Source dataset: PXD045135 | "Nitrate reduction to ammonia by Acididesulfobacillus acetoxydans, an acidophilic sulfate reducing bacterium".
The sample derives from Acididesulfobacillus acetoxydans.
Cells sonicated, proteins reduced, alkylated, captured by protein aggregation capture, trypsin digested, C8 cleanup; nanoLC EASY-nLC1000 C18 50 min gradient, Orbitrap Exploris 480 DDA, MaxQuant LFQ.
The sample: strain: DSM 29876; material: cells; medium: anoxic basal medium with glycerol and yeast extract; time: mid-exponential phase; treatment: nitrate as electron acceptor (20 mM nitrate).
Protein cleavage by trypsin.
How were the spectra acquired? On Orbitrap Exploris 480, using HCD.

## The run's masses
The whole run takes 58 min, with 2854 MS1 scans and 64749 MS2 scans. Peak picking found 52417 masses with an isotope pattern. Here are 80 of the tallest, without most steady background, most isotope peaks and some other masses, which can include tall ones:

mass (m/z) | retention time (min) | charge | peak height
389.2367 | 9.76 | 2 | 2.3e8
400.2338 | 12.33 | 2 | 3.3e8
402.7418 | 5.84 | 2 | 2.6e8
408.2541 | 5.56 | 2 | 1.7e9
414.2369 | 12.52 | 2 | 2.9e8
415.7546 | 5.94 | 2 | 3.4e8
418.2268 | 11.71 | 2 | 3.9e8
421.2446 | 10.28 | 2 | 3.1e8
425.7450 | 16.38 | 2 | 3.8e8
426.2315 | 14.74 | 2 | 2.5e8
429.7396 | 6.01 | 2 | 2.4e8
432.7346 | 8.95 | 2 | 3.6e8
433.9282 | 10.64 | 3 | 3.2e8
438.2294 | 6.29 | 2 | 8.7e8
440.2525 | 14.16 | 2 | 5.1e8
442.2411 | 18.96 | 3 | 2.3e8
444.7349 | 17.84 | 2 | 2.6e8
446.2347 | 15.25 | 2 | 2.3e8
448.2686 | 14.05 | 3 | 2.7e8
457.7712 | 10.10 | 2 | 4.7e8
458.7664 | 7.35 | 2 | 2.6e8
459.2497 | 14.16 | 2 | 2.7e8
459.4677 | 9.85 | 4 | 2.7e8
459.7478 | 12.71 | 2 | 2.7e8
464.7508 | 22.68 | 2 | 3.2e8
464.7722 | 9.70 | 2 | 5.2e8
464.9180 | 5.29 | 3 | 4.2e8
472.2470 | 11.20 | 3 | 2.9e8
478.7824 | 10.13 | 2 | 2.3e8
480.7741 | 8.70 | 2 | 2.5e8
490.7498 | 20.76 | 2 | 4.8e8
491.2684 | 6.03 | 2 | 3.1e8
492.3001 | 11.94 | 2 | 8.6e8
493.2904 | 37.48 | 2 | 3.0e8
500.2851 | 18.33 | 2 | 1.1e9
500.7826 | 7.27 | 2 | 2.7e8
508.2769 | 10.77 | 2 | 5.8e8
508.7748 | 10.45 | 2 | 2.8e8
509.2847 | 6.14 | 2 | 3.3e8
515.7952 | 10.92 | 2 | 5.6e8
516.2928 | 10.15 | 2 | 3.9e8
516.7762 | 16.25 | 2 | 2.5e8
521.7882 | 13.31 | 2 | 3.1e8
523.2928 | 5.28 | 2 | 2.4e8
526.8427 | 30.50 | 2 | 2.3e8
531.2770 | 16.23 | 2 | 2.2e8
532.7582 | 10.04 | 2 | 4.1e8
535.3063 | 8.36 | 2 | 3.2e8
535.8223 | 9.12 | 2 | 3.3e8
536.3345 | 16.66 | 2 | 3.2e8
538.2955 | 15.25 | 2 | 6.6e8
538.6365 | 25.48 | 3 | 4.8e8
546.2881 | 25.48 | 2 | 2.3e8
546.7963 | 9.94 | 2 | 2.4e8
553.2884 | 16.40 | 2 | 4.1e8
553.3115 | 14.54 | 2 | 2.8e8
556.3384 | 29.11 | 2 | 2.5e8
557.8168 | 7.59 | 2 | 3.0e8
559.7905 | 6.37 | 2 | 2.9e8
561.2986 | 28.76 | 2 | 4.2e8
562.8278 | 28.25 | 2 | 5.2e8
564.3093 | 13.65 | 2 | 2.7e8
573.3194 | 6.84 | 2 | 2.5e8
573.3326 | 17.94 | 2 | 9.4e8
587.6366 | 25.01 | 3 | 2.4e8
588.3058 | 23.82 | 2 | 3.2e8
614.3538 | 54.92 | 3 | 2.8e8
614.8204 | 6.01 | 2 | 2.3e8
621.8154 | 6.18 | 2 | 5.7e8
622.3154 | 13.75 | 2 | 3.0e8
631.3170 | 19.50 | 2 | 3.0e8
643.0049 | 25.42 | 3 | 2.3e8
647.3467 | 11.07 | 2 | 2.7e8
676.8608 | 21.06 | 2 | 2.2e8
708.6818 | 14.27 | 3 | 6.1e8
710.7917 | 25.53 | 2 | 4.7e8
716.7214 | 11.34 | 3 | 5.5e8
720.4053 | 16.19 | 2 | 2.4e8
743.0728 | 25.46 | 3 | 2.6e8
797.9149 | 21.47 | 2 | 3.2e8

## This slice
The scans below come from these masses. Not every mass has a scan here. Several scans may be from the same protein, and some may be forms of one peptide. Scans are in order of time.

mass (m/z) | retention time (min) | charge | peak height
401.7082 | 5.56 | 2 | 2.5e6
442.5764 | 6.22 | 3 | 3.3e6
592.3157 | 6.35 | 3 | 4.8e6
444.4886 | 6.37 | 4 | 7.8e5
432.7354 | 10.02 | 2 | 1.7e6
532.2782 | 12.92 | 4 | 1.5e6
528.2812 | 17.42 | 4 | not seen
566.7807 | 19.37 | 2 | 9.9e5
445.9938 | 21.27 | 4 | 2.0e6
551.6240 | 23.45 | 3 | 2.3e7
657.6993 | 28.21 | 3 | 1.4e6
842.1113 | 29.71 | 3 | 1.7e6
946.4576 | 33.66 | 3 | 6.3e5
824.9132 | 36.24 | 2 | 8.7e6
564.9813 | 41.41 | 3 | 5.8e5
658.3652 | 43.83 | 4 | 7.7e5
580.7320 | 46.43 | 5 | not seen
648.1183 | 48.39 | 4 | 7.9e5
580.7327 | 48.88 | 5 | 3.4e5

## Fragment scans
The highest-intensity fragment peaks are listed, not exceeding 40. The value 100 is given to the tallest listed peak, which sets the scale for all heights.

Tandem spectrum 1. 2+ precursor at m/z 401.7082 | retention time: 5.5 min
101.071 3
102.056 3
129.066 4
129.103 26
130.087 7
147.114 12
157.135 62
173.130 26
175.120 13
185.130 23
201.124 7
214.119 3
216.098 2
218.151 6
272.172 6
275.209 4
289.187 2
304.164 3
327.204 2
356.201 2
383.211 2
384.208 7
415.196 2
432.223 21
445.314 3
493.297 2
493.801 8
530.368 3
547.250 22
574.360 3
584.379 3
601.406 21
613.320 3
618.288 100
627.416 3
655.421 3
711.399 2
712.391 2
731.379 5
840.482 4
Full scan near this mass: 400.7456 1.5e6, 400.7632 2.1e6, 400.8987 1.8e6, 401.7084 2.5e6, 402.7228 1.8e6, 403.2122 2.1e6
Potential peptides:
- ALADQER - 99%
Source protein: DNA polymerase III, clamp loader complex, gamma/delta/delta subunit, C-terminal (DEACI_1484, A0A8S0WG33)
Fragment matches: y1 (175.120) | y2 (304.164) | y3 (432.223) | y4 (547.250) | y5 (618.288) | y6 (731.379) | b2 (185.130) | y3-NH3 (415.196) | a2 (157.135) | immonium Q (101.071) | immonium E (102.056)

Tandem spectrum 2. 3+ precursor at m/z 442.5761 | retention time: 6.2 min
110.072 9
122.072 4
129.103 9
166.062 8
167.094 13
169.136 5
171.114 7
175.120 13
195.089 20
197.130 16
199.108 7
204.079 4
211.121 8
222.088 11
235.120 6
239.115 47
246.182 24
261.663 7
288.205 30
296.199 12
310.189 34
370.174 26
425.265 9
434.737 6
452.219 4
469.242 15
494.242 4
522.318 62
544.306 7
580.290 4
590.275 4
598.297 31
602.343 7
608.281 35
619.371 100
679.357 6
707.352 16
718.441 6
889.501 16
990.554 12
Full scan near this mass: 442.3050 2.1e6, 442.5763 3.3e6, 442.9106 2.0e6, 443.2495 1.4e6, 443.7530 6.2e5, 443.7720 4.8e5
Potential peptides:
- THPTGNVPPHLR - 99%
Source protein: DNA polymerase III, clamp loader complex, gamma/delta/delta subunit, C-terminal (DEACI_1484, A0A8S0WG33)
Fragment matches: y1 (175.120) | y2 (288.205) | y3 (425.265) | y4 (522.318) | y4^2 (261.663) | y5 (619.371) | y5^2 (310.189) | y6 (718.441) | y8 (889.501) | y9 (990.554) | y10^2 (544.306) | b2 (239.115) | b5 (494.242) | b6 (608.281) | b7 (707.352) | y5-NH3 (602.343) | b6-H2O (590.275) | a2 (211.121) | a6 (580.290) | a7 (679.357) | int(VP-CO) (169.136) | int(PT-CO) (171.114) | int(VP) (197.130) | int(PT) (199.108) | int(HP) (235.120) | int(PTGN) (370.174) | int(PTGNV) (469.242) | immonium H (110.072)

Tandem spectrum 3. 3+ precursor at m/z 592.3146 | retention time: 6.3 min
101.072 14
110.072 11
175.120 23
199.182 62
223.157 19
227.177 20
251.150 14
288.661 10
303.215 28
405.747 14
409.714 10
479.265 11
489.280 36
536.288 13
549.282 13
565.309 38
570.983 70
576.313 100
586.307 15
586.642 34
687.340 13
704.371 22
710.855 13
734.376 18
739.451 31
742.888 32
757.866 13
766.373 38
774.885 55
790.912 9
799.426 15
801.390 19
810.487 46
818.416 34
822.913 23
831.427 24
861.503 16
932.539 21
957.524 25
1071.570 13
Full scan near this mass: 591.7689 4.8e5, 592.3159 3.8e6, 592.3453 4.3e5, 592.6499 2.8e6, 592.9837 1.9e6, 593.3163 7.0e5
Potential peptides:
- LLQRVEAM[+15.9949]NQSGEKR - 99%
Source protein: Small ribosomal subunit protein uS19 (rpsS, A0A8S0Y1Z7)
Fragment matches: y1 (175.120) | y2 (303.215) | y4 (489.280) | y5 (576.313) | y5^2 (288.661) | y6 (704.371) | y7 (818.416) | y7^2 (409.714) | y12^2 (710.855) | y13^2 (774.885) | y14^2 (831.427) | b2 (227.177) | b6 (739.451) | b7 (810.487) | b7^2 (405.747) | b8 (957.524) | b8^2 (479.265) | b9 (1071.570) | b9^2 (536.288) | y6-NH3 (687.340) | y7-NH3 (801.390) | y13-CH4SO^2 (742.888) | y13-NH3^2 (766.373) | y14-CH4SO^2 (799.426) | y14-NH3^2 (822.913) | a2 (199.182) | prec-CH4SO^3 (570.983) | prec-H2O^3 (586.307) | prec-NH3^3 (586.642) | immonium Q (101.072)

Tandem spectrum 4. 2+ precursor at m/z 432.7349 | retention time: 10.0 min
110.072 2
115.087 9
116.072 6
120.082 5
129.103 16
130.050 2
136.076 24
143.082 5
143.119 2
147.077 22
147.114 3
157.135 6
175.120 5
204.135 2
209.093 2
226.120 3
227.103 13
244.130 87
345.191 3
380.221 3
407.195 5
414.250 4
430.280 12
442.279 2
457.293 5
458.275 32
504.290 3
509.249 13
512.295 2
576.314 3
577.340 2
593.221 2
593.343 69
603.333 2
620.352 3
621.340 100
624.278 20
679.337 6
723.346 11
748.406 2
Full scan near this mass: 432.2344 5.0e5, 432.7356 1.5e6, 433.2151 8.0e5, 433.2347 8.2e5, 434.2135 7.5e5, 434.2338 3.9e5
Potential peptides:
- RSTIYPQ - 75%
- RTSIYPQ - 10%
Source protein: Small ribosomal subunit protein uS19 (rpsS, A0A8S0Y1Z7), if the peptide is right
Fragment matches (top candidate): y1 (147.077) | y2 (244.130) | y3 (407.195) | b3 (345.191) | b4 (458.275) | b5 (621.340) | y1-NH3 (130.050) | y2-H2O (226.120) | y2-NH3 (227.103) | b5-H2O (603.333) | a4 (430.280) | a5 (593.343) | immonium Y (136.076)

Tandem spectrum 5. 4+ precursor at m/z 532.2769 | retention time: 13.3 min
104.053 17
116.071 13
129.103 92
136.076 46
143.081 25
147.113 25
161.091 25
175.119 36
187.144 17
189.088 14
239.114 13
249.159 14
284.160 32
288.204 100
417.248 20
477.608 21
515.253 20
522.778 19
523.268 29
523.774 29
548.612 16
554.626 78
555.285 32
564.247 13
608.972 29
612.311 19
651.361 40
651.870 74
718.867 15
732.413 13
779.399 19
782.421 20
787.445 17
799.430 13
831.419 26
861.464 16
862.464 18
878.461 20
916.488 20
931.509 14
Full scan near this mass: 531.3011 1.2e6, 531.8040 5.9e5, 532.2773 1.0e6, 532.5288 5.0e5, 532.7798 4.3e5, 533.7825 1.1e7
Potential peptides:
- STIYPQM[+15.9949]VGHTIAVHDGRK - 90%
Source protein: Small ribosomal subunit protein uS19 (rpsS, A0A8S0Y1Z7)
Fragment matches: y1 (147.113) | y5 (612.311) | y7 (782.421) | y13^2 (718.867) | y15^2 (831.419) | y15^3 (554.626) | y16^3 (608.972) | b2 (189.088) | y1-H2O (129.103) | y8-NH3 (878.461) | y15-CH4SO^2 (799.430) | b3-H2O (284.160) | a2 (161.091) | immonium M (104.053) | immonium Y (136.076)

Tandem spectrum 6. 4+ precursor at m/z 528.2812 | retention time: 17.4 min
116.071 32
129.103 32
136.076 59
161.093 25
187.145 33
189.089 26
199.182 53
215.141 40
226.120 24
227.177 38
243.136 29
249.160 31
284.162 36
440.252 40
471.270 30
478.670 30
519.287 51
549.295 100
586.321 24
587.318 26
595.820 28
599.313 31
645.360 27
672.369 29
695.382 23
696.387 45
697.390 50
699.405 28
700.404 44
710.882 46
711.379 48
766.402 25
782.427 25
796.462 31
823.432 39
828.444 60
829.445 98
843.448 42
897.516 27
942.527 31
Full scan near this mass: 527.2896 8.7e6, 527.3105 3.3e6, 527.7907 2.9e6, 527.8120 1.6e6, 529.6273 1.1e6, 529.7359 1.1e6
Compared with scan 5, the neutral mass is about 15.98 Da lighter. Shared peaks include scan 5's b2 and y7. Shifted by that mass, divided by the ion's charge: scan 5's y13^2 to 710.882, y15^2 to 823.432, y15^3 to 549.295.
Potential peptides:
- STIYPQMVGHTIAVHDGRK - 90%
Source protein: Small ribosomal subunit protein uS19 (rpsS, A0A8S0Y1Z7)
Fragment matches: y6 (711.379) | y7 (782.427) | y11^2 (595.820) | y12^2 (645.360) | y13^2 (710.882) | y15^2 (823.432) | y15^3 (549.295) | b2 (189.089) | y1-H2O (129.103) | y11-NH3^2 (587.318) | y14-NH3^2 (766.402) | b3-H2O (284.162) | a2 (161.093) | immonium Y (136.076)

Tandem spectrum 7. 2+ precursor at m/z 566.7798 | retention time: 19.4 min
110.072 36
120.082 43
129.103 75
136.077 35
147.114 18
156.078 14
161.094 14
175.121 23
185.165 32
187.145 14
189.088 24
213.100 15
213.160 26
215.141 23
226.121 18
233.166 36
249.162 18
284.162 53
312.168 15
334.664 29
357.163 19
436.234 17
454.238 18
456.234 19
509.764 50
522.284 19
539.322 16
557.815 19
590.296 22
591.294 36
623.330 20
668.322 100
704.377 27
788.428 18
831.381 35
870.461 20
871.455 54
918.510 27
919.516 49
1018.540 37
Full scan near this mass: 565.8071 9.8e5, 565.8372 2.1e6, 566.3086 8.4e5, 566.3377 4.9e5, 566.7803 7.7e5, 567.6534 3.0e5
Potential peptides:
- STIYPQMVGH - 99%
Source protein: Small ribosomal subunit protein uS19 (rpsS, A0A8S0Y1Z7)
Fragment matches: y1 (156.078) | y2 (213.100) | y3 (312.168) | y6 (668.322) | y6^2 (334.664) | y7 (831.381) | b2 (189.088) | b3-H2O (284.162) | a2 (161.094) | int(PQM) (357.163) | immonium H (110.072) | immonium Y (136.077)

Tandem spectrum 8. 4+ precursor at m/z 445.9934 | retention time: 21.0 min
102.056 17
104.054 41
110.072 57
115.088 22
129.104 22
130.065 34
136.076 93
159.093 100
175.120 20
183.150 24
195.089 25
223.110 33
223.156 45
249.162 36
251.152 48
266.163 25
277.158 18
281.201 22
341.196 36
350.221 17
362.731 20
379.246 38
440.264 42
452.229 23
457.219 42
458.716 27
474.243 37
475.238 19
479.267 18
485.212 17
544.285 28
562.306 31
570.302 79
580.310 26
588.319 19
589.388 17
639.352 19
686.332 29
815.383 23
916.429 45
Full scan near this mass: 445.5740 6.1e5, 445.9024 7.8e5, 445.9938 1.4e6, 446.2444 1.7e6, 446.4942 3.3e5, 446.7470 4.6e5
Potential peptides:
- KHIPIYLTEDMVGHK - 99%
Source protein: Small ribosomal subunit protein uS19 (rpsS, A0A8S0Y1Z7)
Fragment matches: y3 (341.196) | y4 (440.264) | y6 (686.332) | y7 (815.383) | y8 (916.429) | y8^2 (458.716) | b2 (266.163) | b3 (379.246) | b5 (589.388) | y1-H2O (129.104) | immonium E (102.056) | immonium M (104.054) | immonium H (110.072) | immonium Y (136.076)

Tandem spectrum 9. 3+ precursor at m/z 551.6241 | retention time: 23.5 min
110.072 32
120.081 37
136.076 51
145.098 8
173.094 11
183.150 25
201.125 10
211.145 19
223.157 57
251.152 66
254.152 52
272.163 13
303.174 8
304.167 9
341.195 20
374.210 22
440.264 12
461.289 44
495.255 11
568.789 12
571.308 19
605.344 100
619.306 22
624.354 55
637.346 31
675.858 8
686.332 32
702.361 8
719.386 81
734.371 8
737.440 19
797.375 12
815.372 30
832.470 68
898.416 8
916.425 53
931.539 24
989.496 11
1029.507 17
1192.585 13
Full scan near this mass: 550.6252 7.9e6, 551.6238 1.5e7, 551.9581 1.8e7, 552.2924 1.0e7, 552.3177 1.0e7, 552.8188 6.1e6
Relative to scan 8, this peptide measures about 128.09 Da lighter. Shared peaks include scan 8's y3, y4, y6, y7 and y8. Shifted by that mass: scan 8's b3 to 251.152 (b2 here), b5 to 461.289 (b4 here).
Potential peptides:
- HIPIYLTEDMVGHK - 99%
Source protein: Small ribosomal subunit protein uS19 (rpsS, A0A8S0Y1Z7)
Fragment matches: y3 (341.195) | y4 (440.264) | y5 (571.308) | y6 (686.332) | y7 (815.372) | y8 (916.425) | y9 (1029.507) | b2 (251.152) | b4 (461.289) | b5 (624.354) | b6 (737.440) | y8-H2O (898.416) | a2 (223.157) | int(IP-CO) (183.150) | int(IP) (211.145) | int(PIY) (374.210) | immonium H (110.072) | immonium Y (136.076)

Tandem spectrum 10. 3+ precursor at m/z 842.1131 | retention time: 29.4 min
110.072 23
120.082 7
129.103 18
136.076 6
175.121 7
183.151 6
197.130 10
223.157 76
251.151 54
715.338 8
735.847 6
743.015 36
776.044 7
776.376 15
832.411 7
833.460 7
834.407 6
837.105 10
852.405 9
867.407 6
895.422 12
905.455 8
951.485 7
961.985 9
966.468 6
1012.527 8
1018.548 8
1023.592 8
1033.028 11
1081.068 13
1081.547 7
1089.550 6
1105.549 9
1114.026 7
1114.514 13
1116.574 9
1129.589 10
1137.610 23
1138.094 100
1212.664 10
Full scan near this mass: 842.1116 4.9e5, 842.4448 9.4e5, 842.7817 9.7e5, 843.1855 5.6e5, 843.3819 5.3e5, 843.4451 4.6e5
Potential peptides:
- HIPIYLTEDMVGHKLGEFAPTR - 60%
Source protein: Small ribosomal subunit protein uS19 (rpsS, A0A8S0Y1Z7), if the peptide is right
Fragment matches: y1 (175.121) | y9 (1018.548) | y11 (1212.664) | b2 (251.151) | y10-H2O (1137.610) | b20-NH3^2 (1116.574) | a2 (223.157) | immonium H (110.072) | immonium F (120.082) | immonium Y (136.076)

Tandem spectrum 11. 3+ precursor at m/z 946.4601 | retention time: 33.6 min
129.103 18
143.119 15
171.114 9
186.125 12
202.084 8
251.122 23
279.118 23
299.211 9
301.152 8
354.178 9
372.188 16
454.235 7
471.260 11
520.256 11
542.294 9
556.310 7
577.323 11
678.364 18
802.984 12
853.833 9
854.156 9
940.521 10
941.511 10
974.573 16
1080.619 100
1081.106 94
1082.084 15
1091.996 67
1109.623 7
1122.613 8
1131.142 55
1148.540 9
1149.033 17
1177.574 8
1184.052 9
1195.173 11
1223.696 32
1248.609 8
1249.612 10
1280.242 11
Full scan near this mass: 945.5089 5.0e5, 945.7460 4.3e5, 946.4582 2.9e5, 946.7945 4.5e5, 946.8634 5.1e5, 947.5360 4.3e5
Potential peptides:
- AVSNVAIPSEDDVEYAKEWVDMNQK - 90%
Source protein: DUF3787 domain-containing protein (DEACI_1097, A0A8S0WMB6)
Fragment matches: y4 (520.256) | y9 (1177.574) | y10 (1248.609) | y18^2 (1091.996) | y19^2 (1148.540) | y20^2 (1184.052) | b2 (171.114) | b4 (372.188) | b5 (471.260) | b6 (542.294) | y1-H2O (129.103) | b4-H2O (354.178) | b5-NH3 (454.235) | a2 (143.119) | int(VSN) (301.152) | y19^2 isotope (1149.033) | y10 isotope (1249.612)

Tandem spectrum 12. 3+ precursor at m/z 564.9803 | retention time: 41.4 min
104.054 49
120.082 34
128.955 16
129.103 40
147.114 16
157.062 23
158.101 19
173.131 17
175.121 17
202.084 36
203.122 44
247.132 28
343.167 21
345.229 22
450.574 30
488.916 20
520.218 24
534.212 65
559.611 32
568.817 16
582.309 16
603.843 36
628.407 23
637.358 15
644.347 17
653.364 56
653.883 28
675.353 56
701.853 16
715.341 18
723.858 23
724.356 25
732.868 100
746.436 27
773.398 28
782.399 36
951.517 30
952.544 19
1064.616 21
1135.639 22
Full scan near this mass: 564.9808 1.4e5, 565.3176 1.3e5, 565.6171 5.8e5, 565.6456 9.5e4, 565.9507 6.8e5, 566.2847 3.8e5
Potential peptides:
- SNSVVAAIDKALDYVK - 99%
Source protein: DNA polymerase III, clamp loader complex, gamma/delta/delta subunit, C-terminal (DEACI_1484, A0A8S0WG33)
Fragment matches: y1 (147.114) | y5 (637.358) | y8 (951.517) | y9 (1064.616) | y10 (1135.639) | y11^2 (603.843) | y14^2 (746.436) | b2 (202.084) | y1-H2O (129.103)

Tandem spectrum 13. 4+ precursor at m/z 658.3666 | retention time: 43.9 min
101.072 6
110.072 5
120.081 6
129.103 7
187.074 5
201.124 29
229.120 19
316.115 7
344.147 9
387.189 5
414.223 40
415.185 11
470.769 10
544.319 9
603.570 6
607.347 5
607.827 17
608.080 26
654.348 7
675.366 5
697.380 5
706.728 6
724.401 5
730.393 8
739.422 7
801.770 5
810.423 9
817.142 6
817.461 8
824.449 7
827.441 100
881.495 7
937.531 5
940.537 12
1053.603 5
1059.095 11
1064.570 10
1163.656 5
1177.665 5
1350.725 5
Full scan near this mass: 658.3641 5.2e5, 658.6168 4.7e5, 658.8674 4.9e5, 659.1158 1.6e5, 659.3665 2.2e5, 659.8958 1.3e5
Potential peptides:
- VEDAVGSVLLHDLTQILPGESKGPR - 90%
Source protein: Molybdopterin molybdenumtransferase (DEACI_2566, A0A8S0Y3B0)
Fragment matches: y5 (544.319) | y7 (730.393) | y8 (827.441) | y8^2 (414.223) | y9 (940.537) | y9^2 (470.769) | y10 (1053.603) | y15^2 (824.449) | y17^2 (937.531) | y20^2 (1059.095) | y21^3 (739.422) | b2 (229.120) | b3 (344.147) | b4 (415.185) | y8-NH3 (810.423) | y11-H2O (1163.656) | a2 (201.124) | a4 (387.189) | int(DA) (187.074) | int(EDA) (316.115) | immonium Q (101.072) | immonium H (110.072)

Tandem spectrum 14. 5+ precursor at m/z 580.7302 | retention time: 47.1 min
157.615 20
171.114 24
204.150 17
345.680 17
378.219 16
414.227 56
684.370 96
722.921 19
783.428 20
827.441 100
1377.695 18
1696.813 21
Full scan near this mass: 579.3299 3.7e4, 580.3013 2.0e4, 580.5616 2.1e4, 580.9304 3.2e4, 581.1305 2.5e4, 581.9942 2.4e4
Against scan 13, the neutral mass is about 269.18 Da heavier. The peaks in common include that scan's y8 and y8^2. Moved by the same mass: that scan's b4 to 684.370 (b6 here).
Potential peptides:
- IRVEDAVGSVLLHDLTQILPGESKGPR - 60%
Source protein: Molybdopterin molybdenumtransferase (DEACI_2566, A0A8S0Y3B0), if the peptide is right
Fragment matches: y8 (827.441) | y8^2 (414.227) | b6 (684.370) | b7 (783.428) | int(AV) (171.114)

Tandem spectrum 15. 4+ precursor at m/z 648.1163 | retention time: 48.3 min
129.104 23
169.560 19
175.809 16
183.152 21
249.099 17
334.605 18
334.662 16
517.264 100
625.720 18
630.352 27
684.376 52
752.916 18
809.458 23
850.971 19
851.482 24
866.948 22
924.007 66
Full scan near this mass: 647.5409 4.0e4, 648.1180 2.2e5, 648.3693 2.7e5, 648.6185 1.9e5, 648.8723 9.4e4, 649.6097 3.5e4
Potential peptides:
- IRVEDAVGSVLLHDLTQILPGESK - 90%
Source protein: Molybdopterin molybdenumtransferase (DEACI_2566, A0A8S0Y3B0)
Fragment matches: y5 (517.264) | y6 (630.352) | b6 (684.376) | b14^2 (752.916) | b15^2 (809.458) | b17^2 (924.007) | y1-H2O (129.104) | b16-H2O^2 (850.971) | b16-NH3^2 (851.482)

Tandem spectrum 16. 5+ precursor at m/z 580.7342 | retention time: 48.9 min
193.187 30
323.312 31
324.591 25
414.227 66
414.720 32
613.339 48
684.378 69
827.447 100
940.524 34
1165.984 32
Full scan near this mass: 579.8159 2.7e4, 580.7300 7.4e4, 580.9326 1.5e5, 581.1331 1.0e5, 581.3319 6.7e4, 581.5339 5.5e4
Relative to scan 13, this peptide measures about 269.20 Da heavier. Recurring here: that scan's y8, y8^2 and y9. Shifted by that mass: scan 13's b3 to 613.339 (b5 here), b4 to 684.378 (b6 here).
Potential peptides:
- IRVEDAVGSVLLHDLTQILPGESKGPR - 60%
Source protein: Molybdopterin molybdenumtransferase (DEACI_2566, A0A8S0Y3B0), if the peptide is right
Fragment matches: y8 (827.447) | y8^2 (414.227) | y9 (940.524) | b5 (613.339) | b6 (684.378)

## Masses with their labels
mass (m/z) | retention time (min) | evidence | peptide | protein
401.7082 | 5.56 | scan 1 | ALADQER | DNA polymerase III, clamp loader complex, gamma/delta/delta subunit, C-terminal (A0A8S0WG33)
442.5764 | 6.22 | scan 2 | THPTGNVPPHLR | DNA polymerase III, clamp loader complex, gamma/delta/delta subunit, C-terminal (A0A8S0WG33)
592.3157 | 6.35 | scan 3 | LLQRVEAM[+15.9949]NQSGEKR | rpsS
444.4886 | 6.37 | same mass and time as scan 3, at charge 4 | LLQRVEAM[+15.9949]NQSGEKR | rpsS
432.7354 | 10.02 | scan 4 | RSTIYPQ (uncertain) | rpsS, if the peptide is right
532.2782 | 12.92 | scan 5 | STIYPQM[+15.9949]VGHTIAVHDGRK | rpsS
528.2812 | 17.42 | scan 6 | STIYPQMVGHTIAVHDGRK | rpsS
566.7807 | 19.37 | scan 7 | STIYPQMVGH | rpsS
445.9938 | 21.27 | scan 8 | KHIPIYLTEDMVGHK | rpsS
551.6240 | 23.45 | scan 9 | HIPIYLTEDMVGHK | rpsS
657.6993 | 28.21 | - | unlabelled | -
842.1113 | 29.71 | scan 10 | HIPIYLTEDMVGHKLGEFAPTR (uncertain) | rpsS, if the peptide is right
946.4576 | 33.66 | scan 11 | AVSNVAIPSEDDVEYAKEWVDMNQK | DUF3787 domain-containing protein (A0A8S0WMB6)
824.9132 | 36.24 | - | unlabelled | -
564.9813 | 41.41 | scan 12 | SNSVVAAIDKALDYVK | DNA polymerase III, clamp loader complex, gamma/delta/delta subunit, C-terminal (A0A8S0WG33)
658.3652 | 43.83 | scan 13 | VEDAVGSVLLHDLTQILPGESKGPR | Molybdopterin molybdenumtransferase (A0A8S0Y3B0)
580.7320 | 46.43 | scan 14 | IRVEDAVGSVLLHDLTQILPGESKGPR (uncertain) | Molybdopterin molybdenumtransferase (A0A8S0Y3B0), if the peptide is right
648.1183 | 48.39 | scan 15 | IRVEDAVGSVLLHDLTQILPGESK | Molybdopterin molybdenumtransferase (A0A8S0Y3B0)
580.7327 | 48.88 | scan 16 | IRVEDAVGSVLLHDLTQILPGESKGPR (uncertain) | Molybdopterin molybdenumtransferase (A0A8S0Y3B0), if the peptide is right

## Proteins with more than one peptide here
- Scans 1, 2 and 12: 3 peptides of DNA polymerase III, clamp loader complex, gamma/delta/delta subunit, C-terminal (DEACI_1484, A0A8S0WG33). These scans cover residues 178-184 and 346-373 of its 438 residues.
- Scans 3, 5, 6, 7, 8 and 9: 5 peptides of Small ribosomal subunit protein uS19 (rpsS, A0A8S0Y1Z7). These scans cover residues 15-29 and 38-70 of its 93 residues. Scans 4 and 10 may belong here too.
- Scans 13 and 15: 2 peptides of Molybdopterin molybdenumtransferase (DEACI_2566, A0A8S0Y3B0). These scans cover residues 4-30 of its 340 residues. Scans 14 and 16 may belong here too.